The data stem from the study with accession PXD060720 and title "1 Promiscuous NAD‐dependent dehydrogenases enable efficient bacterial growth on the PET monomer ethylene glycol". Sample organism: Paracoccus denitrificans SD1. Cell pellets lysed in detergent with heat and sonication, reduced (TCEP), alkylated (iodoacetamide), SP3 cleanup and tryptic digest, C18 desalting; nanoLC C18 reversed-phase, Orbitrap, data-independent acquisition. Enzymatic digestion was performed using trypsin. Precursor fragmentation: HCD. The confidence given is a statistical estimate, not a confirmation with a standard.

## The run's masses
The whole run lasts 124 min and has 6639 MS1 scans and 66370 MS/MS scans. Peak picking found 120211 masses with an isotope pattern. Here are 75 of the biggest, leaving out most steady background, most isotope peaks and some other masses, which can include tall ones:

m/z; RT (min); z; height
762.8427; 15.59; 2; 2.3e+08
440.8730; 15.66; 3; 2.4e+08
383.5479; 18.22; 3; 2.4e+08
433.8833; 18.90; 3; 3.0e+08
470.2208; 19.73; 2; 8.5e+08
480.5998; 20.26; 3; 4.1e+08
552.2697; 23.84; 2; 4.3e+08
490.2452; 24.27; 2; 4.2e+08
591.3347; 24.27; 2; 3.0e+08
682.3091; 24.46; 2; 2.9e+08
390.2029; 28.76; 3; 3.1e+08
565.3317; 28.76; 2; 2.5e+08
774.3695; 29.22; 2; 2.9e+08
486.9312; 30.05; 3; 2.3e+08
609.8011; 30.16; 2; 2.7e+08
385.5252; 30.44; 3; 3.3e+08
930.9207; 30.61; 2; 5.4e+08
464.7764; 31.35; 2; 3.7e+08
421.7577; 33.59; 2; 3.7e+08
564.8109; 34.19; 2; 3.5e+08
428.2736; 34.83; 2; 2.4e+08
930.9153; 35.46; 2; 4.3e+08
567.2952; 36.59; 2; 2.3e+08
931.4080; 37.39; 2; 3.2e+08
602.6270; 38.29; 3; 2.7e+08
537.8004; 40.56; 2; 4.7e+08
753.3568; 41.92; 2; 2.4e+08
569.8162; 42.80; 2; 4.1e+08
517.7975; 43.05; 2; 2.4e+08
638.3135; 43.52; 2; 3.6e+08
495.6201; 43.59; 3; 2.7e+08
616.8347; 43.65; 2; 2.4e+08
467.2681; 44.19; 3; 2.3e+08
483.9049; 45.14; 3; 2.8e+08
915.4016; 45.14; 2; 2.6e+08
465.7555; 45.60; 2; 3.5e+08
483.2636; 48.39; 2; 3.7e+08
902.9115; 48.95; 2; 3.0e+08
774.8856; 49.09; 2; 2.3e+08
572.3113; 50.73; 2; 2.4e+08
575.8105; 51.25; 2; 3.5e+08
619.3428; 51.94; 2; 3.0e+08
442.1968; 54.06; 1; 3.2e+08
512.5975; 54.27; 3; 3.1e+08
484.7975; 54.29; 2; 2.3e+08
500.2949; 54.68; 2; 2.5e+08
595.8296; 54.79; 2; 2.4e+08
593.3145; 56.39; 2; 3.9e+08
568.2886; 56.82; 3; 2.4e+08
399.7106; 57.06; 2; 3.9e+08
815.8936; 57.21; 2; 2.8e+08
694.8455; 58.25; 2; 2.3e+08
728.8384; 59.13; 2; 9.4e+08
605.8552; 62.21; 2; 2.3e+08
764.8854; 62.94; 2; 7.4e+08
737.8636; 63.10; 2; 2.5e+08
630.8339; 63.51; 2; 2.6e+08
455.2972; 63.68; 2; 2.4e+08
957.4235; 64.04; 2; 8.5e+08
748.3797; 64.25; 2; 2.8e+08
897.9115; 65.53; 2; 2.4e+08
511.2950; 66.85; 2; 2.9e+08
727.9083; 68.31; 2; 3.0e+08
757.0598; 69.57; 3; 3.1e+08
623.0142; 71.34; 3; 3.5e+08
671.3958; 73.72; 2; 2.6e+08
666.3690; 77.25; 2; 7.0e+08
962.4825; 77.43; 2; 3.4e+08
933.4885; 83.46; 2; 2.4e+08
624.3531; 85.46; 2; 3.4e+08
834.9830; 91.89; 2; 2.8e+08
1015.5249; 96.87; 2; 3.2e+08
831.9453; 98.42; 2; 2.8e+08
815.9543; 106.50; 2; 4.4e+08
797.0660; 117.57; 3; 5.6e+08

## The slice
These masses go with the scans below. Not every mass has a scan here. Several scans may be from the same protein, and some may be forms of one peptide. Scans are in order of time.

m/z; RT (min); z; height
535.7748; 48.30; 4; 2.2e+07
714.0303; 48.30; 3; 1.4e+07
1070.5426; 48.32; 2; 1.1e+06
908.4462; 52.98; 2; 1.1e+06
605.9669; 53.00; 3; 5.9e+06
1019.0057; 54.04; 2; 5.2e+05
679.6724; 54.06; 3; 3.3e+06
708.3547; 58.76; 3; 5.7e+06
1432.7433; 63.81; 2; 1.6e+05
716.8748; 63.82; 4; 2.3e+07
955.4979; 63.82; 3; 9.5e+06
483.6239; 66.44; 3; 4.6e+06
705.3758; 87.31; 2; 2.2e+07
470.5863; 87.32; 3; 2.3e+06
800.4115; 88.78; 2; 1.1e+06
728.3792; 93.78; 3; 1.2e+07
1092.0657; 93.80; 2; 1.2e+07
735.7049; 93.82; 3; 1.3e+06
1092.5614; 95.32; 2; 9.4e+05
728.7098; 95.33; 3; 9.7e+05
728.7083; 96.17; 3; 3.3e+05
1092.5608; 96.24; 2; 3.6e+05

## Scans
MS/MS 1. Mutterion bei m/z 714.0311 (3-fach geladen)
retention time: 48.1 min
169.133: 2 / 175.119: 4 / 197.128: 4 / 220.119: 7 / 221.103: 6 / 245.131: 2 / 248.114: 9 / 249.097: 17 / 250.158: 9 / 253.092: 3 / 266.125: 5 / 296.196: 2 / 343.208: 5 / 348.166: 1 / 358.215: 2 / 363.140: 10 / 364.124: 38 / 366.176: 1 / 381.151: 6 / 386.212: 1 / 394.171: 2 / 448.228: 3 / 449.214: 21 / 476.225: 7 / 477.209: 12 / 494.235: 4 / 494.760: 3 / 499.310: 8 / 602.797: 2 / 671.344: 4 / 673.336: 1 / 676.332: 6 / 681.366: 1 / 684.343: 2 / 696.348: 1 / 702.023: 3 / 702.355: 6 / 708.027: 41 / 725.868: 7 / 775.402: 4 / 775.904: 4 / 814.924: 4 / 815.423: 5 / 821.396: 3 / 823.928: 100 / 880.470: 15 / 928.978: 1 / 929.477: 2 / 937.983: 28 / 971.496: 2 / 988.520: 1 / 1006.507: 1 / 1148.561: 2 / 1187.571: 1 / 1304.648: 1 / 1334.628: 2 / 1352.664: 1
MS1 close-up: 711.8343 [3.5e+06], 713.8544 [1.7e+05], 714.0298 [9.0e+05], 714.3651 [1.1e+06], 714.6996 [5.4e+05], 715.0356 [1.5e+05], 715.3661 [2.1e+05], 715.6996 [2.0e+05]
Fragment matches: 823.928 (y15^2); 708.027 (precursor-H2O^3); 364.124 (b3-NH3); 937.983 (y17^2); 249.097 (b2-NH3); 880.470 (y16^2); 477.209 (b4-NH3); 363.140 (b3-H2O); 248.114 (b2-H2O); 250.158 (y4^2); 499.310 (y4); 725.868 (y13^2); 476.225 (b4-H2O); 381.151 (b3); 676.332 (y12^2); 266.125 (b2); 815.423 (y15-H2O^2+i); 343.208 (y3); 175.119 (y1); 775.904 (y14^2+i); 671.344 (y18^3); 814.924 (y15-H2O^2); 494.235 (b4); 197.128 (int(PV)); 775.402 (y14^2); 253.092 (int(HD)); 494.760 (y9^2); 821.396 (b15^2); 169.133 (int(PV-CO)); 296.196 (int(PVV)); 684.343 (y6-NH3); 929.477 (y17-NH3^2); 602.797 (y11^2); 1334.628 (y12-NH3); 971.496 (y9-NH3); 366.176 (int(HDI)); 673.336 (b6-NH3); 1187.571 (y11-NH3); 988.520 (y9); 386.212 (b7-H2O^2); 1006.507 (y18^2); 928.978 (y17-H2O^2)
Shortlist: {"QHDIPVVFSESTVSDRPAR": "99%"}
From: Periplasmic solute binding protein (Pden_1259, A1B1H0)

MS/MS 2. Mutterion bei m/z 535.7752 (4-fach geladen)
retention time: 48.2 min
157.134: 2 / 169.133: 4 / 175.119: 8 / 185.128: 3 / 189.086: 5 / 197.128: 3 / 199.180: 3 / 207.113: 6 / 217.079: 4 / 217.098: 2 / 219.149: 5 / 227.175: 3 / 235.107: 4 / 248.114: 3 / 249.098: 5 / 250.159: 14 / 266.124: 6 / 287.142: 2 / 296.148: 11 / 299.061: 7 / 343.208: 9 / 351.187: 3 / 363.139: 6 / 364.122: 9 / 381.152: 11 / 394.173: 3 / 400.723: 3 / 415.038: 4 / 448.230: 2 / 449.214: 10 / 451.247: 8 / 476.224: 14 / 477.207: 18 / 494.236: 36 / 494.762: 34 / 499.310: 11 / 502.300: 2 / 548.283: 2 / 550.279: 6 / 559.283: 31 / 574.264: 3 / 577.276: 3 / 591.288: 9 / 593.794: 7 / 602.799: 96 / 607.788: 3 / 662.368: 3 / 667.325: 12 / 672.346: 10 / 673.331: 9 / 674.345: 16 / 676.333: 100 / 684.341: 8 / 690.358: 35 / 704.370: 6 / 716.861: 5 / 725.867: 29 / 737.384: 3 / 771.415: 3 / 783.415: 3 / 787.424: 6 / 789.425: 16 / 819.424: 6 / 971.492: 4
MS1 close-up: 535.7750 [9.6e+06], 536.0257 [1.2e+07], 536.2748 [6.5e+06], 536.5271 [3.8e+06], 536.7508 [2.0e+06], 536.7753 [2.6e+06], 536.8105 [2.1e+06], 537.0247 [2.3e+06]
Same neutral mass as scan 1, at another charge and at about the same time. The peaks in common include that scan's y1, y3, y4, y4^2, y9^2, y11^2, y12^2 and y13^2.
Fragment matches: 676.333 (y12^2); 602.799 (y11^2); 494.236 (b4); 690.358 (b6); 494.762 (y9^2); 559.283 (y10^2); 725.867 (y13^2); 477.207 (b4-NH3); 789.425 (b7); 476.224 (b4-H2O); 250.159 (y4^2); 667.325 (y12-H2O^2); 499.310 (y4); 296.148 (b5^2); 381.152 (b3); 672.346 (b6-H2O); 364.122 (b3-NH3); 673.331 (b6-NH3); 343.208 (y3); 591.288 (b5); 684.341 (y6-NH3); 175.119 (y1); 451.247 (y8^2); 593.794 (y11-H2O^2); 550.279 (y10-H2O^2); 266.124 (b2); 363.139 (b3-H2O); 207.113 (int(FS-CO)); 189.086 (int(ST)); 249.098 (b2-NH3); 716.861 (y13-H2O^2); 971.492 (y9-NH3); 235.107 (int(FS)); 169.133 (int(PV-CO)); 783.415 (y7-NH3); 351.187 (y6^2); 771.415 (b7-H2O); 574.264 (b5-NH3); 197.128 (int(PV)); 400.723 (y7^2); 248.114 (b2-H2O); 217.098 (int(FS-H2O)); 287.142 (b5-H2O^2)
Shortlist: {"QHDIPVVFSESTVSDRPAR": "99%"}
From: Periplasmic solute binding protein (Pden_1259, A1B1H0)

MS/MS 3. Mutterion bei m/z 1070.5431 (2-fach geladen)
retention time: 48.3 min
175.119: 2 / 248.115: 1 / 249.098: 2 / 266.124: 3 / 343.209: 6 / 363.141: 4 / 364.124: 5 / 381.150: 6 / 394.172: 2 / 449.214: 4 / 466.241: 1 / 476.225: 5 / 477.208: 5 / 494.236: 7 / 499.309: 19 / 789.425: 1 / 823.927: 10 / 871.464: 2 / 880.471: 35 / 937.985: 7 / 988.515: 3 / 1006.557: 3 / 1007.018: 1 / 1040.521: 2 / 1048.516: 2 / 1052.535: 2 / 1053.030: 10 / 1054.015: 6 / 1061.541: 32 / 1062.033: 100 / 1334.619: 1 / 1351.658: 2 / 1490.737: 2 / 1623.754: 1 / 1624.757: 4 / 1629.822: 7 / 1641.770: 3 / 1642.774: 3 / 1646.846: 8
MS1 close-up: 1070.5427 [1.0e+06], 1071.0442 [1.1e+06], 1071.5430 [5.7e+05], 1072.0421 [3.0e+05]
Same neutral mass as scan 2, in a different charge state and at about the same time. Recurring here: that scan's b2, b3, b4, b7, y1, y3 and y4.
Fragment matches: 1062.033 (precursor-NH3^2); 880.471 (y16^2); 1061.541 (precursor-H2O^2); 499.309 (y4); 823.927 (y15^2); 1646.846 (y15); 494.236 (b4); 1629.822 (y15-NH3); 937.985 (y17^2); 343.209 (y3); 381.150 (b3); 364.124 (b3-NH3); 476.225 (b4-H2O); 477.208 (b4-NH3); 363.141 (b3-H2O); 1624.757 (b15-NH3); 1642.774 (b15+i); 266.124 (b2); 1641.770 (b15); 988.515 (y9); 175.119 (y1); 249.098 (b2-NH3); 1351.658 (y12); 871.464 (y16-H2O^2); 248.115 (b2-H2O); 466.241 (a4); 789.425 (b7); 1623.754 (b15-H2O)
Shortlist: {"QHDIPVVFSESTVSDRPAR": "90%"}
From: Periplasmic solute binding protein (Pden_1259, A1B1H0)

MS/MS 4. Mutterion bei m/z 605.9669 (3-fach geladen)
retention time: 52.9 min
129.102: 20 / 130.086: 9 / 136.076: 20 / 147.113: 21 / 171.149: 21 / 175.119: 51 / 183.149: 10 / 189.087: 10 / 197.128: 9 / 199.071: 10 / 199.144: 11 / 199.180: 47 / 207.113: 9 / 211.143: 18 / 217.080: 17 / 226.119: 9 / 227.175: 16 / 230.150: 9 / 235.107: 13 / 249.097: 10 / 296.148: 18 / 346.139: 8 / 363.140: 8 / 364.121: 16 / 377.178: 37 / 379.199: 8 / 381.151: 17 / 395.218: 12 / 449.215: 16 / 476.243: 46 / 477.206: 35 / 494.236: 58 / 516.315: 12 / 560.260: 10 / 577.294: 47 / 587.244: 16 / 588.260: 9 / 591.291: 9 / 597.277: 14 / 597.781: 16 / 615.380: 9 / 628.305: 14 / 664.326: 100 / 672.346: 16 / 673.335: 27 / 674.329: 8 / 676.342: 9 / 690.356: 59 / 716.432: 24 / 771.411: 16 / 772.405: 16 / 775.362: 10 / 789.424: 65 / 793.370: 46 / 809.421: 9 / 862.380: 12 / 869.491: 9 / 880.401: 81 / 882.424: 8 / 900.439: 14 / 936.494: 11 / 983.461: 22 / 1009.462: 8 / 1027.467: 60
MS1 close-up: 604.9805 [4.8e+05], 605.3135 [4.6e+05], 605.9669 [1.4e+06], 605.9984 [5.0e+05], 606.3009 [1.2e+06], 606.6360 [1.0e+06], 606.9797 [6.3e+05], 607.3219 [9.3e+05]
Compared with scan 1, the neutral mass is about 324.19 Da lighter. Recurring here: scan 1's b3, b4 and y1. Moved by the same mass: that scan's y9 to 664.326 (y6 here).
Fragment matches: 664.326 (y6); 880.401 (y8); 789.424 (b7); 1027.467 (y9); 690.356 (b6); 494.236 (b4); 175.119 (y1); 577.294 (y5); 793.370 (y7); 476.243 (y4); 377.178 (y3); 477.206 (b4-NH3); 673.335 (b6-NH3); 171.149 (int(VV-CO)); 211.143 (int(IP)); 296.148 (b5^2); 217.080 (int(SE)); 381.151 (b3); 672.346 (b6-H2O); 771.411 (b7-H2O); 772.405 (b7-NH3); 235.107 (int(FS)); 395.218 (b7^2); 936.494 (b8); 199.144 (int(VV)); 183.149 (int(IP-CO)); 775.362 (y7-H2O); 189.087 (int(ST)); 249.097 (b2-NH3); 199.071 (int(SE-H2O)); 207.113 (int(FS-CO)); 591.291 (b5); 197.128 (int(PV)); 1009.462 (y9-H2O); 363.140 (b3-H2O)
Shortlist: {"QHDIPVVFSESTVSDR": "99%"}
From: Periplasmic solute binding protein (Pden_1259, A1B1H0)

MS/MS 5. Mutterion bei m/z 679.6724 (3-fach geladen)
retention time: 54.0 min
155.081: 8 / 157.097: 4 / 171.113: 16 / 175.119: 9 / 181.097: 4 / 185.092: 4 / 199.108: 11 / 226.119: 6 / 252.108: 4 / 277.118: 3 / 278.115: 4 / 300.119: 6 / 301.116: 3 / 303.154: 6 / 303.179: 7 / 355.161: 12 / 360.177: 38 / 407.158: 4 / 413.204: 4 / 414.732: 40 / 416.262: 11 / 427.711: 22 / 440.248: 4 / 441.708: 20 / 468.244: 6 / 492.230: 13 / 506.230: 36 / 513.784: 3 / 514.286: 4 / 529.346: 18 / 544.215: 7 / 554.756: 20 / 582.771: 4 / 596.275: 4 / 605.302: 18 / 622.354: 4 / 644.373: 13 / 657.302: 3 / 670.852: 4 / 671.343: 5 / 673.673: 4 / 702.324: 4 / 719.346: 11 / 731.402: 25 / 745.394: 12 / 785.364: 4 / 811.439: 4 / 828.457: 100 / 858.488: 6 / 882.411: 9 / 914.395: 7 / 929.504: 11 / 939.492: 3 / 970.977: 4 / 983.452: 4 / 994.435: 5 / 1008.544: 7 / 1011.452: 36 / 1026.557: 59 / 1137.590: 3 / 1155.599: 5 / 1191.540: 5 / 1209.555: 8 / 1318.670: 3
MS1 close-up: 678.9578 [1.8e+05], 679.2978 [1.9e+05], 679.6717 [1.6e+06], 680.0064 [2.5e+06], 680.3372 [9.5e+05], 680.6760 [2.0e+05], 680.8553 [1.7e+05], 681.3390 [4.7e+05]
Fragment matches: 828.457 (y8); 1026.557 (y10); 414.732 (y8^2); 360.177 (b7^2); 1011.452 (b9); 506.230 (b9^2); 731.402 (y7); 441.708 (b8^2); 554.756 (b10^2); 605.302 (b6); 529.346 (y5); 171.113 (int(IG)); 644.373 (y6); 355.161 (b4); 929.504 (y9); 199.108 (int(PT)); 416.262 (y4); 719.346 (b7); 175.119 (y1); 882.411 (b8); 1209.555 (b11); 155.081 (b2); 303.179 (y3); 1008.544 (y10-H2O); 544.215 (int(HNYE)); 300.119 (int(PSD)); 303.154 (b6^2); 226.119 (b3); 468.244 (b5); 1191.540 (b11-H2O); 1155.599 (y11); 673.673 (precursor-H2O^3); 596.275 (b11-H2O^2); 702.324 (b7-NH3); 181.097 (int(PT-H2O)); 983.452 (a9); 157.097 (int(PS-CO)); 413.204 (int(PSDL)); 514.286 (y10^2+i); 440.248 (a5); 185.092 (int(PS)); 407.158 (int(NYE)); 252.108 (int(HN)); 278.115 (int(NY)); 1318.670 (y12); 1137.590 (y11-H2O); 513.784 (y10^2)
Shortlist: {"PGAEIHNYEPTPSDLIGAR": "99%"}
From: Periplasmic solute binding protein (Pden_1259, A1B1H0)

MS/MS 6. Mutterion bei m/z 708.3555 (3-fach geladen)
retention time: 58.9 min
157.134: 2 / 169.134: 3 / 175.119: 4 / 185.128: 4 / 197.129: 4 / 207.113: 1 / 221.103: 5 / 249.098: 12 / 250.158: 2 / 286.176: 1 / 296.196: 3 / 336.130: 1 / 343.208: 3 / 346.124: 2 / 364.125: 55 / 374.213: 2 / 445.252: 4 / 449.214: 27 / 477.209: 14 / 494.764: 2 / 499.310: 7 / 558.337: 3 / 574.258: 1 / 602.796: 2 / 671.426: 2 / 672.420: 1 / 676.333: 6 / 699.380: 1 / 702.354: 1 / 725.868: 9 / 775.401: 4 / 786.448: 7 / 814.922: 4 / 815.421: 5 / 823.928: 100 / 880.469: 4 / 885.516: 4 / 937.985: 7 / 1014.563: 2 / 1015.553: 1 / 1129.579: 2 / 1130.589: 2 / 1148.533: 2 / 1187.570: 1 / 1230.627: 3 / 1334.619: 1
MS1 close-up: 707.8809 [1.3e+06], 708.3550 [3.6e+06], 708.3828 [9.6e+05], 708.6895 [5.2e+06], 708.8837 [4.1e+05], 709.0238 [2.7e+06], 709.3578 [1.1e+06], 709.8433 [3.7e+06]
Against scan 1, the neutral mass is about 17.03 Da lighter. Shared peaks include that scan's y9^2, y11^2, y12^2, y13^2, y14^2, y15^2, y16^2 and y17^2. Moved by the same mass: scan 1's b2 to 249.098, b3 to 364.125, b4 to 477.209.
Fragment matches: 823.928 (y15^2); 364.125 (b3); 449.214 (a4); 477.209 (b4); 249.098 (b2); 725.868 (y13^2); 499.310 (y4); 937.985 (y17^2); 676.333 (y12^2); 221.103 (a2); 815.421 (y15-NH3^2); 197.129 (int(PV)); 814.922 (y15-H2O^2); 775.401 (y14^2); 880.469 (y16^2); 175.119 (y1); 296.196 (int(PVV)); 343.208 (y3); 169.134 (int(PV-CO)); 250.158 (y4^2); 602.796 (y11^2); 494.764 (y9^2); 336.130 (a3); 702.354 (precursor-H2O^3); 1187.570 (y11-NH3); 574.258 (b5)
Shortlist: {"(pyro)-QHDIPVVFSESTVSDRPAR": "99%"}
From: Periplasmic solute binding protein (Pden_1259, A1B1H0)
Apparently also in the isolation window: LATDEVDLLAAQR (2+, m/z 707.88): 185.128 (b2); 286.176 (b3); 374.213 (y3); 445.252 (y4); 558.337 (y5); 786.448 (y7); 885.516 (y8); 1014.563 (y9); 1129.579 (y10); 1230.627 (y11)

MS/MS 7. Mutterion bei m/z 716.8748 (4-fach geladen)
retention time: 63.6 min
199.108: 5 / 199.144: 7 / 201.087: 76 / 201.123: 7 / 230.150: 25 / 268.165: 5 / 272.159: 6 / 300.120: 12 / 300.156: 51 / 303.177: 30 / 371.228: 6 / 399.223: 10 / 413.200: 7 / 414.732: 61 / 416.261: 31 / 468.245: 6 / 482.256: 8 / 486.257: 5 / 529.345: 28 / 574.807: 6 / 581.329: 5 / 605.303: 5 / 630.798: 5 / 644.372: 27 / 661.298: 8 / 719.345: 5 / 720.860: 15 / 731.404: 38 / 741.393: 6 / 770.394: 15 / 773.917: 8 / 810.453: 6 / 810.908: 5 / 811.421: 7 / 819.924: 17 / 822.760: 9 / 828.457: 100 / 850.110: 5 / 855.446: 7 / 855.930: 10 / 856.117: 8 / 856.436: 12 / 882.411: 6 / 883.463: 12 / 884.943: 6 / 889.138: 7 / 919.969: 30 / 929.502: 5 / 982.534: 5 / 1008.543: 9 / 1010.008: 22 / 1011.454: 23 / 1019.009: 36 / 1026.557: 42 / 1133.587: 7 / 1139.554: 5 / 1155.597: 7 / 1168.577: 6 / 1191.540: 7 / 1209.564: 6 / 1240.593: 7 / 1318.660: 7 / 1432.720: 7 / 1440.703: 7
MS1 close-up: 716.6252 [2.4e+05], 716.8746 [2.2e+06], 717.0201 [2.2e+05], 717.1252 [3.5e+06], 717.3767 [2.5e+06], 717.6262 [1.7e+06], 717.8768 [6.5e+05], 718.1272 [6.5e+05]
Relative to scan 5, this peptide measures about 827.47 Da heavier. The peaks in common include scan 5's y6, y7, y8, y8^2, y9, y10, y11 and y12. Moved by the same mass, divided by the ion's charge: that scan's b7^2 to 773.917 (b15^2 here), b8^2 to 855.446 (b16^2 here), b9^2 to 919.969 (b17^2 here).
Fragment matches: 828.457 (y8); 201.087 (b2); 414.732 (y8^2); 300.156 (b3); 1026.557 (y10); 731.404 (y7); 1019.009 (b19^2); 416.261 (y4); 919.969 (b17^2); 303.177 (y3); 529.345 (y5); 644.372 (y6); 230.150 (int(TK)); 1010.008 (b19-H2O^2); 300.120 (int(PSD)); 399.223 (b4); 822.760 (y23^3); 1008.543 (y10-H2O); 773.917 (b15^2); 855.446 (b16^2); 1318.660 (y12); 811.421 (y8-NH3); 1432.720 (y13); 199.144 (int(VV)); 201.123 (int(SI)); 413.200 (int(PSDL)); 1133.587 (y21^2); 1155.597 (y11); 468.245 (b5-H2O); 371.228 (a4); 1168.577 (b22^2); 810.453 (y8-H2O); 272.159 (a3); 581.329 (b6-H2O); 486.257 (b5); 929.502 (y9); 199.108 (int(PT)); 605.303 (int(PGAEIH))
Shortlist: {"AEVVSITKPGAEIHNYEPTPSDLIGAR": "99%"}
From: Periplasmic solute binding protein (Pden_1259, A1B1H0)

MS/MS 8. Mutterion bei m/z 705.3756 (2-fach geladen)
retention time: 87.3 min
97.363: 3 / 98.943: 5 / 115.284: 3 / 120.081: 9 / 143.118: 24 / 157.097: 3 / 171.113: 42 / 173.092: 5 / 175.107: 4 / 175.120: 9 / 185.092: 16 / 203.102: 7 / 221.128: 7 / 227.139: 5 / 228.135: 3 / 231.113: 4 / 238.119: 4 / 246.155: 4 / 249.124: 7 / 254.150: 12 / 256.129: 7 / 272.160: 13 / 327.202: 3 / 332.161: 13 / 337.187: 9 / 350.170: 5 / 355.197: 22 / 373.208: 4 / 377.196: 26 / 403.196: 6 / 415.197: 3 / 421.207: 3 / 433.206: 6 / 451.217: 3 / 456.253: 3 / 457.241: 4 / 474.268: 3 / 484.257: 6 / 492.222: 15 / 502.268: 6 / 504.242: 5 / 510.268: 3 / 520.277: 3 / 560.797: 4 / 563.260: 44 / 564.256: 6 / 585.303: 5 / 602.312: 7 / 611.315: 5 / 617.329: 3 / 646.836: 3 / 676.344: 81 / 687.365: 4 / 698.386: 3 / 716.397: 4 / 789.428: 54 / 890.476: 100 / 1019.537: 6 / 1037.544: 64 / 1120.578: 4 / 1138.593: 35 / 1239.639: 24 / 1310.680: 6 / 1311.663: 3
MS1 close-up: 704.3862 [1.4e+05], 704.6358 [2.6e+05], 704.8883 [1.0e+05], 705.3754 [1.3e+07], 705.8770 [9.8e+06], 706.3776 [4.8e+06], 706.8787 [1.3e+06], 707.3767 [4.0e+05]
Fragment matches: 890.476 (y8); 676.344 (y6); 1037.544 (y9); 789.428 (y7); 563.260 (y5); 171.113 (b2); 1138.593 (y10); 377.196 (y3); 1239.639 (y11); 143.118 (a2); 355.197 (b4-H2O); 185.092 (int(TT-H2O)); 492.222 (y4); 332.161 (int(TTF-H2O)); 272.160 (b3); 254.150 (b3-H2O); 120.081 (imm. F); 175.120 (y1); 249.124 (int(TF)); 203.102 (int(TT)); 221.128 (int(TF-CO)); 1310.680 (y12); 502.268 (b5-H2O); 1019.537 (y9-H2O); 611.315 (y11-H2O^2); 173.092 (int(AT)); 350.170 (int(TTF)); 716.397 (b7-H2O); 560.797 (y10-H2O^2); 175.107 (int(TT-CO)); 1120.578 (y10-H2O); 246.155 (y2); 373.208 (b4); 231.113 (int(TF-H2O)); 421.207 (int(ATTF)); 520.277 (b5); 451.217 (int(TTFT)); 646.836 (y12-H2O^2); 510.268 (y9-H2O^2)
Shortlist: {"VATTFTIIADMAR": "99%"}
From: Periplasmic solute binding protein (Pden_1259, A1B1H0)

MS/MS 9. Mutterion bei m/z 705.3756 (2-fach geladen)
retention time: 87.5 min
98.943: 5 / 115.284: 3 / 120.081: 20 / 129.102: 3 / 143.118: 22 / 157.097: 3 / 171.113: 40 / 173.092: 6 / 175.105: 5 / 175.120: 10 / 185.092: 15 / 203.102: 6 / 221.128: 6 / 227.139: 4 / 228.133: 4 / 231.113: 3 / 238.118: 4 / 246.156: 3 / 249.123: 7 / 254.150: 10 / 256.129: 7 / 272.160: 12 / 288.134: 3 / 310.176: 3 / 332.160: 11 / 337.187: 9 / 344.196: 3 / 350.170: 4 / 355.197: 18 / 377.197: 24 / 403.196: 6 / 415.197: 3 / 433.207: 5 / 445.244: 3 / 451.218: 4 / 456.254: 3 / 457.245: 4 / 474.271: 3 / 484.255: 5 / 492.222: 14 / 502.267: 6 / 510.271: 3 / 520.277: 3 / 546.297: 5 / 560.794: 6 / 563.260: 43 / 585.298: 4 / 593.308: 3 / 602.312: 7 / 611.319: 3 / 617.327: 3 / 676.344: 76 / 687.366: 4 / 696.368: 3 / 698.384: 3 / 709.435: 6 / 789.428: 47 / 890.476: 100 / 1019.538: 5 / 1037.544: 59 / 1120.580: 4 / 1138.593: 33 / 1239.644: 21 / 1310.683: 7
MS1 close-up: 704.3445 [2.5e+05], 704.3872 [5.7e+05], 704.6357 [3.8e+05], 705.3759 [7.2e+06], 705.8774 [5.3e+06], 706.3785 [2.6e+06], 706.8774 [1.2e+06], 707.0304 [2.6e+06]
The same precursor as scan 8 and at about the same time. Shared peaks include scan 8's y5, y6, y7, y8, y9, y10, y11 and y12.
Fragment matches: 890.476 (y8); 676.344 (y6); 1037.544 (y9); 789.428 (y7); 563.260 (y5); 171.113 (b2); 1138.593 (y10); 377.197 (y3); 143.118 (a2); 1239.644 (y11); 120.081 (imm. F); 355.197 (b4-H2O); 185.092 (int(TT-H2O)); 492.222 (y4); 272.160 (b3); 332.160 (int(TTF-H2O)); 175.120 (y1); 254.150 (b3-H2O); 249.123 (int(TF)); 1310.683 (y12); 221.128 (int(TF-CO)); 502.267 (b5-H2O); 203.102 (int(TT)); 173.092 (int(AT)); 560.794 (y10-H2O^2); 1019.538 (y9-H2O); 350.170 (int(TTF)); 1120.580 (y10-H2O); 451.218 (int(TTFT)); 510.271 (y9-H2O^2); 611.319 (y11-H2O^2); 246.156 (y2); 696.368 (precursor-H2O^2); 231.113 (int(TF-H2O)); 520.277 (b5)
Shortlist: {"VATTFTIIADMAR": "99%"}
From: Periplasmic solute binding protein (Pden_1259, A1B1H0)

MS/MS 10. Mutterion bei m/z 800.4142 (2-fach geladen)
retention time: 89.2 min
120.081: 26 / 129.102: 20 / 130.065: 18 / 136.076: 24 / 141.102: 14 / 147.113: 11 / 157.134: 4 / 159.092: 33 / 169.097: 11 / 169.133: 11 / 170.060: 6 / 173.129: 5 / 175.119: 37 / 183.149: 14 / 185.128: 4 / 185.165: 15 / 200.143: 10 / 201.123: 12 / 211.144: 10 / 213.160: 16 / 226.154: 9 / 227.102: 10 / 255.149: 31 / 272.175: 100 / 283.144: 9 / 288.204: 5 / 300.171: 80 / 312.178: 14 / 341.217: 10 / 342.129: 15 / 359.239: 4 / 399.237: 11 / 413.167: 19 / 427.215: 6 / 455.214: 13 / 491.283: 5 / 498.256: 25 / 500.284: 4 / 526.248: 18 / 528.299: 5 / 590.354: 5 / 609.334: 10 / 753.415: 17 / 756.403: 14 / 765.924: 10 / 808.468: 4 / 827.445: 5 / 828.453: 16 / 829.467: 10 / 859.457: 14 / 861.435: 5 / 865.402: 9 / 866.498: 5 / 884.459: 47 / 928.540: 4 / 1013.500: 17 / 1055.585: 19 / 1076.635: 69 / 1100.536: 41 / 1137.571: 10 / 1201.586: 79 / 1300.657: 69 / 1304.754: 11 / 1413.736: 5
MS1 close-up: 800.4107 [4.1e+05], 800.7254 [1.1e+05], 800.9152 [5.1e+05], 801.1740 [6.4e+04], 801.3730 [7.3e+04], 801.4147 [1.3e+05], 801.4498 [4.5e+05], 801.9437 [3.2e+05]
Fragment matches: 272.175 (a2); 300.171 (b2); 1201.586 (y11); 1300.657 (y12); 884.459 (y8); 1100.536 (y10); 175.119 (y1); 159.092 (imm. W); 120.081 (imm. F); 498.256 (y9-H2O^2); 136.076 (imm. Y); 1013.500 (y9); 213.160 (int(LV)); 185.165 (int(LV-CO)); 756.403 (y6); 201.123 (int(VT)); 399.237 (b3); 609.334 (y5); 827.445 (y7); 1413.736 (y13); 173.129 (int(VT-CO)); 500.284 (b4); 157.134 (int(LA-CO)); 185.128 (int(LA)); 359.239 (y3)
Shortlist: {"WLVTSEGAFSYLAR": "99%"}
From: Periplasmic solute binding protein (Pden_1259, A1B1H0)

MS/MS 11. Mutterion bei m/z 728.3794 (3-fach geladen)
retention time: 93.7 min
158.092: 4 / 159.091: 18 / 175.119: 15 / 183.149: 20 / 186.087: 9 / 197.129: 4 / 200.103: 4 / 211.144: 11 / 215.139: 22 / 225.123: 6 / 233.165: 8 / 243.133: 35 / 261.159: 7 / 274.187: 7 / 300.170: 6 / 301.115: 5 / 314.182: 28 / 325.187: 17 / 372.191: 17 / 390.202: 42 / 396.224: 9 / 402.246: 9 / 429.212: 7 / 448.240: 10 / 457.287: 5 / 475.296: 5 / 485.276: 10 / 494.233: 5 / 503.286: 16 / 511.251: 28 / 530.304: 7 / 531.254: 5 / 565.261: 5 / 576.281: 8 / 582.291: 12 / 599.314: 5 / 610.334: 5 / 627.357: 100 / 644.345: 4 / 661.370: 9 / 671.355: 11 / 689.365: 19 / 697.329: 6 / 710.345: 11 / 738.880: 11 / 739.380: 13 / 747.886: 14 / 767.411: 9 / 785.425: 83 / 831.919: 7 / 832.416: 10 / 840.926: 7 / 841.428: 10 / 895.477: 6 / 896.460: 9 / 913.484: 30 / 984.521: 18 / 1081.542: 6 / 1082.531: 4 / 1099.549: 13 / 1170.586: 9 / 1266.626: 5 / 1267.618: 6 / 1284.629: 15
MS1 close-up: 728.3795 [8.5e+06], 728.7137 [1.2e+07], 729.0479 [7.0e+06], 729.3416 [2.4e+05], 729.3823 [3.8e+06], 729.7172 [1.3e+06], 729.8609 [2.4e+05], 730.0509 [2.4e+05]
Fragment matches: 627.357 (y5); 785.425 (y7); 390.202 (b3); 243.133 (b2); 913.484 (y8); 511.251 (int(PINAD)); 314.182 (y5^2); 215.139 (a2); 183.149 (int(PI-CO)); 689.365 (b5); 984.521 (y9); 159.091 (imm. W); 325.187 (int(PIN)); 372.191 (b3-H2O); 503.286 (b4); 1284.629 (y12); 175.119 (y1); 747.886 (y14^2); 1099.549 (y10); 739.380 (y14-NH3^2); 582.291 (int(PINADA)); 211.144 (int(PI)); 738.880 (y14-H2O^2); 671.355 (b5-H2O); 485.276 (b4-H2O); 832.416 (y15-NH3^2); 841.428 (y15^2+i); 448.240 (y8-H2O^2); 402.246 (y3); 186.087 (int(NA)); 767.411 (y7-H2O); 396.224 (int(PINA)); 896.460 (y8-NH3); 661.370 (a5); 1170.586 (y11); 233.165 (int(LF-CO)); 831.919 (y15-H2O^2); 274.187 (y2); 840.926 (y15^2); 261.159 (int(LF)); 530.304 (y4); 300.170 (int(LW)); 895.477 (y8-H2O); 1267.618 (y12-H2O+i); 225.123 (b2-H2O); 1081.542 (y10-H2O); 610.334 (y5-NH3); 301.115 (int(NAD)); 1266.626 (y12-H2O); 1082.531 (y10-NH3); 200.103 (int(AQ)); 158.092 (y1-NH3)
Shortlist: {"ELFLWPINADAQGTPQQVR": "99%"}
From: Periplasmic solute binding protein (Pden_1259, A1B1H0)

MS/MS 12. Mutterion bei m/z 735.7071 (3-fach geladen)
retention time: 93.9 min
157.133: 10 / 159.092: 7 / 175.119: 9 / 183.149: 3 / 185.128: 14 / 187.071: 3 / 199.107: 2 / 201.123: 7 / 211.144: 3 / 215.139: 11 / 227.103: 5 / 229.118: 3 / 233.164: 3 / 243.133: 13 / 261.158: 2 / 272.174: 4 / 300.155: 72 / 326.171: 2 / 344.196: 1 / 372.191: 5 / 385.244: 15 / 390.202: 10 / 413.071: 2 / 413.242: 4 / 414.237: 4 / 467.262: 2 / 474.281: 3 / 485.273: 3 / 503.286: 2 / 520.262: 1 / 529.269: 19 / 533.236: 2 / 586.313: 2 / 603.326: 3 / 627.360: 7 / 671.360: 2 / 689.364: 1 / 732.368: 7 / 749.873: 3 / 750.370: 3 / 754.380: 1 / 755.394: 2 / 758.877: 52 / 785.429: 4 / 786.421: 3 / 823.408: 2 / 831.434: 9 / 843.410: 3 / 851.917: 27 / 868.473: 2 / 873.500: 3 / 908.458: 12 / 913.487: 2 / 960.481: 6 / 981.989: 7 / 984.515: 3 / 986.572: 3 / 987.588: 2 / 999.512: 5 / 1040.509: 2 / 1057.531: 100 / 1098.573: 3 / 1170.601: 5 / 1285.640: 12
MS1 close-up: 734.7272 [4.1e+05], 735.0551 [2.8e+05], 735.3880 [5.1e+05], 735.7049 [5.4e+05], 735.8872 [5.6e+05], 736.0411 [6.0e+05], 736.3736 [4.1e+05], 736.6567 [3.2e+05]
Relative to scan 11, the neutral mass is about 21.98 Da heavier. Shared peaks include that scan's b3, b4, b5, y1, y5, y7, y8 and y9. Moved by the same mass, divided by the ion's charge: that scan's y14^2 to 758.877, y15^2 to 851.917.
Fragment matches: 758.877 (y14^2); 851.917 (y15^2); 243.133 (b2); 908.458 (y16^2); 215.139 (a2); 390.202 (b3); 175.119 (y1); 159.092 (imm. W); 981.989 (y17^2); 627.360 (y5); 372.191 (b3-H2O); 785.429 (y7); 984.515 (y9); 750.370 (y14-NH3^2); 485.273 (b4-H2O); 786.421 (b6); 843.410 (y15-NH3^2); 749.873 (y14-H2O^2); 671.360 (b5-H2O); 913.487 (y8); 503.286 (b4); 533.236 (int(PINAD(na))); 689.364 (b5)
Shortlist: {"ELFLWPINADAQGTPQQVR, carrying a sodium ion in place of a proton (+21.982 Da) at an undetermined site": "90%"}
From: Periplasmic solute binding protein (Pden_1259, A1B1H0)

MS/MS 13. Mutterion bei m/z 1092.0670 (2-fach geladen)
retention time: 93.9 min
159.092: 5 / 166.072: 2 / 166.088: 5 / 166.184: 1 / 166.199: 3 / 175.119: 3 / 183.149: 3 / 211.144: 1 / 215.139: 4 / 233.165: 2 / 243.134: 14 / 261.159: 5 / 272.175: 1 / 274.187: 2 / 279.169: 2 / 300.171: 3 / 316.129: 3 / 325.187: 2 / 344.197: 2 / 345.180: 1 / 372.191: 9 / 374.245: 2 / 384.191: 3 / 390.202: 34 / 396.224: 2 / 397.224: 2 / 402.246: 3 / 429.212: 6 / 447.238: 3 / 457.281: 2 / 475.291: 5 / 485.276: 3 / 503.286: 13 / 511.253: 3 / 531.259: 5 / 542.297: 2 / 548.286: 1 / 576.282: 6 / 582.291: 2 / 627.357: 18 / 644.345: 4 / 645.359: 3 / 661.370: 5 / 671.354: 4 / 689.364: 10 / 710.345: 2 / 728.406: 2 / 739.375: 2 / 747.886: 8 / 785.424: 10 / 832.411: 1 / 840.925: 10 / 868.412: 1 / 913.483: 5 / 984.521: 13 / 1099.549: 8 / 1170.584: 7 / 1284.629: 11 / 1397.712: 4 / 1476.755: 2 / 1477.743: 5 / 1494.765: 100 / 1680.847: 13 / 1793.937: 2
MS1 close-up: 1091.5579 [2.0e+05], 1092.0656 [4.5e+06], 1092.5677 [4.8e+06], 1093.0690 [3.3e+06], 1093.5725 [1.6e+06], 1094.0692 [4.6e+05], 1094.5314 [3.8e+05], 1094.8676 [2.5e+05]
Same neutral mass as scan 11, at another charge and at about the same time. Shared peaks include scan 11's y7, y8, y9, y10, y11, y12, y14^2 and y15^2.
Fragment matches: 1494.765 (y14); 390.202 (b3); 627.357 (y5); 243.134 (b2); 984.521 (y9); 503.286 (b4); 1680.847 (y15); 1284.629 (y12); 689.364 (b5); 785.424 (y7); 840.925 (y15^2); 372.191 (b3-H2O); 1099.549 (y10); 747.886 (y14^2); 1170.584 (y11); 159.092 (imm. W); 475.291 (a4); 1477.743 (y14-NH3); 913.483 (y8); 661.370 (a5); 261.159 (int(LF)); 1397.712 (y13); 671.354 (b5-H2O); 215.139 (a2); 175.119 (y1); 300.171 (int(LW)); 485.276 (b4-H2O); 511.253 (int(PINAD)); 447.238 (int(FLW)); 402.246 (y3); 183.149 (int(PI-CO)); 233.165 (int(LF-CO)); 325.187 (int(PIN)); 728.406 (y6); 739.375 (y14-NH3^2); 374.245 (int(LFL)); 1476.755 (y14-H2O); 397.224 (int(LWP)); 274.187 (y2); 582.291 (int(PINADA)); 396.224 (int(PINA)); 1793.937 (y16); 211.144 (int(PI)); 832.411 (y15-NH3^2); 272.175 (int(LW-CO))
Shortlist: {"ELFLWPINADAQGTPQQVR": "99%"}
From: Periplasmic solute binding protein (Pden_1259, A1B1H0)

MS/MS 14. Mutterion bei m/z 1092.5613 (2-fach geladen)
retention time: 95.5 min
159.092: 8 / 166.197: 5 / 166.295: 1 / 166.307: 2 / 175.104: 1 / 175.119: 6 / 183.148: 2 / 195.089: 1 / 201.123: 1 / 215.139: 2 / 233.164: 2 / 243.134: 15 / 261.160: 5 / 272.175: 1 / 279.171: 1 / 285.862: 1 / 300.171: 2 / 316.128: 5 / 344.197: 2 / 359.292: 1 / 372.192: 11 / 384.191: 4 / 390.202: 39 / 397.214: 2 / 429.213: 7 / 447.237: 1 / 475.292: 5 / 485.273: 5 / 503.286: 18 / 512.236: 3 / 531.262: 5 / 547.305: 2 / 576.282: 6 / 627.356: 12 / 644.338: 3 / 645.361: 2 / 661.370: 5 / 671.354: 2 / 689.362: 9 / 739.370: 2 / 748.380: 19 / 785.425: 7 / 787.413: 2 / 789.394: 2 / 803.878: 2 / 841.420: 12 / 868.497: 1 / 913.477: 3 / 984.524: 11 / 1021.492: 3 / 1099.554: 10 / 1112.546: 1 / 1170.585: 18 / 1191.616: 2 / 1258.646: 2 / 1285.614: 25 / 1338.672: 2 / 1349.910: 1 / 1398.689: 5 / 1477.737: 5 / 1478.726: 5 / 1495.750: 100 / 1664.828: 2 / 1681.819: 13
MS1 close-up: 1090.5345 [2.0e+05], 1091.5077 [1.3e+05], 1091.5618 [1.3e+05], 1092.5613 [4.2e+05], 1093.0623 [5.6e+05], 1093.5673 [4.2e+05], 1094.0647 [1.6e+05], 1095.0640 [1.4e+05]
Relative to scan 13, this peptide measures about 0.99 Da heavier. Recurring here: scan 13's b5, y1, y5, y7, y8, y9, y10 and y11. Moved by the same mass, divided by the ion's charge: that scan's y12 to 1285.614, y13 to 1398.689, y14 to 1495.750, y14^2 to 748.380, y15 to 1681.819.
Fragment matches: 1495.750 (y14); 390.202 (b3); 1285.614 (y12); 748.380 (y14^2); 1170.585 (y11); 503.286 (b4); 243.134 (b2); 1681.819 (y15); 841.420 (y15^2); 627.356 (y5); 984.524 (y9); 372.192 (b3-H2O); 1099.554 (y10); 689.362 (b5); 159.092 (imm. W); 785.425 (y7); 175.119 (y1); 661.370 (a5); 475.292 (a4); 261.160 (int(LF)); 1478.726 (y14-NH3); 485.273 (b4-H2O); 1398.689 (y13); 1477.737 (y14-H2O); 384.191 (int(QGTP)); 913.477 (y8); 512.236 (int(PIN(deam)AD)); 300.171 (int(LW)); 233.164 (int(LF-CO)); 215.139 (a2); 671.354 (b5-H2O); 739.370 (y14-H2O^2); 447.237 (int(FLW)); 272.175 (int(LW-CO))
Shortlist: {"ELFLWPIN(deam)ADAQGTPQQVR": "99%"}
From: Periplasmic solute binding protein (Pden_1259, A1B1H0)

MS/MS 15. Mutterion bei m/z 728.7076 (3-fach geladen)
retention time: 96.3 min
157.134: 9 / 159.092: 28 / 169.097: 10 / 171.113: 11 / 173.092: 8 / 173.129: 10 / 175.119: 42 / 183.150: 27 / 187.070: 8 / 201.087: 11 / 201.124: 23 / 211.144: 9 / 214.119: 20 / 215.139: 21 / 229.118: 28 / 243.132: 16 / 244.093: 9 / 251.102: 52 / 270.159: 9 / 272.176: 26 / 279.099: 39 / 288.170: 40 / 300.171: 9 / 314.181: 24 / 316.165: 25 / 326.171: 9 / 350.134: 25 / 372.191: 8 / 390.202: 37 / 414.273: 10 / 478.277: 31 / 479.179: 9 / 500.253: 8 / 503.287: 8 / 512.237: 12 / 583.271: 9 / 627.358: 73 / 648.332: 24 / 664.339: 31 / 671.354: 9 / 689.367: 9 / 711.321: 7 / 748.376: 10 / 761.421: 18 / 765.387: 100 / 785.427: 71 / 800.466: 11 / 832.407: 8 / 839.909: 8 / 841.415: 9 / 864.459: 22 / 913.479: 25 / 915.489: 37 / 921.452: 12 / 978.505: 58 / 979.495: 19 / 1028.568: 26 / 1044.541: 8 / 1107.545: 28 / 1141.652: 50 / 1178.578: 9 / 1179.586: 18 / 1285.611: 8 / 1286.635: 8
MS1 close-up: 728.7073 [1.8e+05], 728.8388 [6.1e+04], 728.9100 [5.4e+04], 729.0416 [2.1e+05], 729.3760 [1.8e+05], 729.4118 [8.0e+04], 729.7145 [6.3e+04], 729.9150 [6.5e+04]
The same neutral mass as scan 14, in a different charge state. The peaks in common include that scan's b5, y1, y5, y7, y8, y12, y14^2 and y15^2.
Fragment matches: 627.358 (y5); 785.427 (y7); 175.119 (y1); 390.202 (b3); 159.092 (imm. W); 913.479 (y8); 314.181 (y5^2); 215.139 (a2); 243.132 (b2); 512.237 (int(PIN(deam)AD)); 748.376 (y14^2); 326.171 (int(PIN(deam))); 689.367 (b5); 671.354 (b5-H2O); 583.271 (int(PIN(deam)ADA)); 841.415 (y15^2); 1285.611 (y12); 372.191 (b3-H2O); 503.287 (b4); 832.407 (y15-H2O^2)
Shortlist: {"ELFLWPIN(deam)ADAQGTPQQVR": "95%"}
From: Periplasmic solute binding protein (Pden_1259, A1B1H0)

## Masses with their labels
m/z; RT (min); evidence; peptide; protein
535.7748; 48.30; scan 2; QHDIPVVFSESTVSDRPAR; Periplasmic solute binding protein (A1B1H0)
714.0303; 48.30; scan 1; QHDIPVVFSESTVSDRPAR; Periplasmic solute binding protein (A1B1H0)
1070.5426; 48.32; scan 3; QHDIPVVFSESTVSDRPAR; Periplasmic solute binding protein (A1B1H0)
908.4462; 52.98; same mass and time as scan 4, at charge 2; QHDIPVVFSESTVSDR; Periplasmic solute binding protein (A1B1H0)
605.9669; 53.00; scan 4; QHDIPVVFSESTVSDR; Periplasmic solute binding protein (A1B1H0)
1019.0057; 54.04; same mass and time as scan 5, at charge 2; PGAEIHNYEPTPSDLIGAR; Periplasmic solute binding protein (A1B1H0)
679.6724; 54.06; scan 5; PGAEIHNYEPTPSDLIGAR; Periplasmic solute binding protein (A1B1H0)
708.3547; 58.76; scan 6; (pyro)-QHDIPVVFSESTVSDRPAR; Periplasmic solute binding protein (A1B1H0)
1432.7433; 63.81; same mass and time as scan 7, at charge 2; AEVVSITKPGAEIHNYEPTPSDLIGAR; Periplasmic solute binding protein (A1B1H0)
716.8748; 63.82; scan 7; AEVVSITKPGAEIHNYEPTPSDLIGAR; Periplasmic solute binding protein (A1B1H0)
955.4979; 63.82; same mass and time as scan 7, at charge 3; AEVVSITKPGAEIHNYEPTPSDLIGAR; Periplasmic solute binding protein (A1B1H0)
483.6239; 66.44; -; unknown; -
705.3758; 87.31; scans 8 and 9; VATTFTIIADMAR; Periplasmic solute binding protein (A1B1H0)
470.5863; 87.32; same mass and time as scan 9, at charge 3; VATTFTIIADMAR; Periplasmic solute binding protein (A1B1H0)
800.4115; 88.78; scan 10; WLVTSEGAFSYLAR; Periplasmic solute binding protein (A1B1H0)
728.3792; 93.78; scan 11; ELFLWPINADAQGTPQQVR; Periplasmic solute binding protein (A1B1H0)
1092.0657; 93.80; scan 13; ELFLWPINADAQGTPQQVR; Periplasmic solute binding protein (A1B1H0)
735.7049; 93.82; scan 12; ELFLWPINADAQGTPQQVR with a sodium ion in place of a proton (+21.982 Da) (unlocalised); Periplasmic solute binding protein (A1B1H0)
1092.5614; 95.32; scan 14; ELFLWPIN(deam)ADAQGTPQQVR; Periplasmic solute binding protein (A1B1H0)
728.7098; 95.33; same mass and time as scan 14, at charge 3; ELFLWPIN(deam)ADAQGTPQQVR; Periplasmic solute binding protein (A1B1H0)
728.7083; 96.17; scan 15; ELFLWPIN(deam)ADAQGTPQQVR; Periplasmic solute binding protein (A1B1H0)
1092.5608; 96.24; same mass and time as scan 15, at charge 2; ELFLWPIN(deam)ADAQGTPQQVR; Periplasmic solute binding protein (A1B1H0)

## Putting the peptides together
- Scans 1, 2, 3, 4, 5, 6, 7, 8, 9, 10, 11, 12, 13, 14 and 15: 7 peptides of Periplasmic solute binding protein (Pden_1259, A1B1H0). These scans cover residues 33-45, 52-78, 191-204, 210-228 and 236-254 of its 301 residues.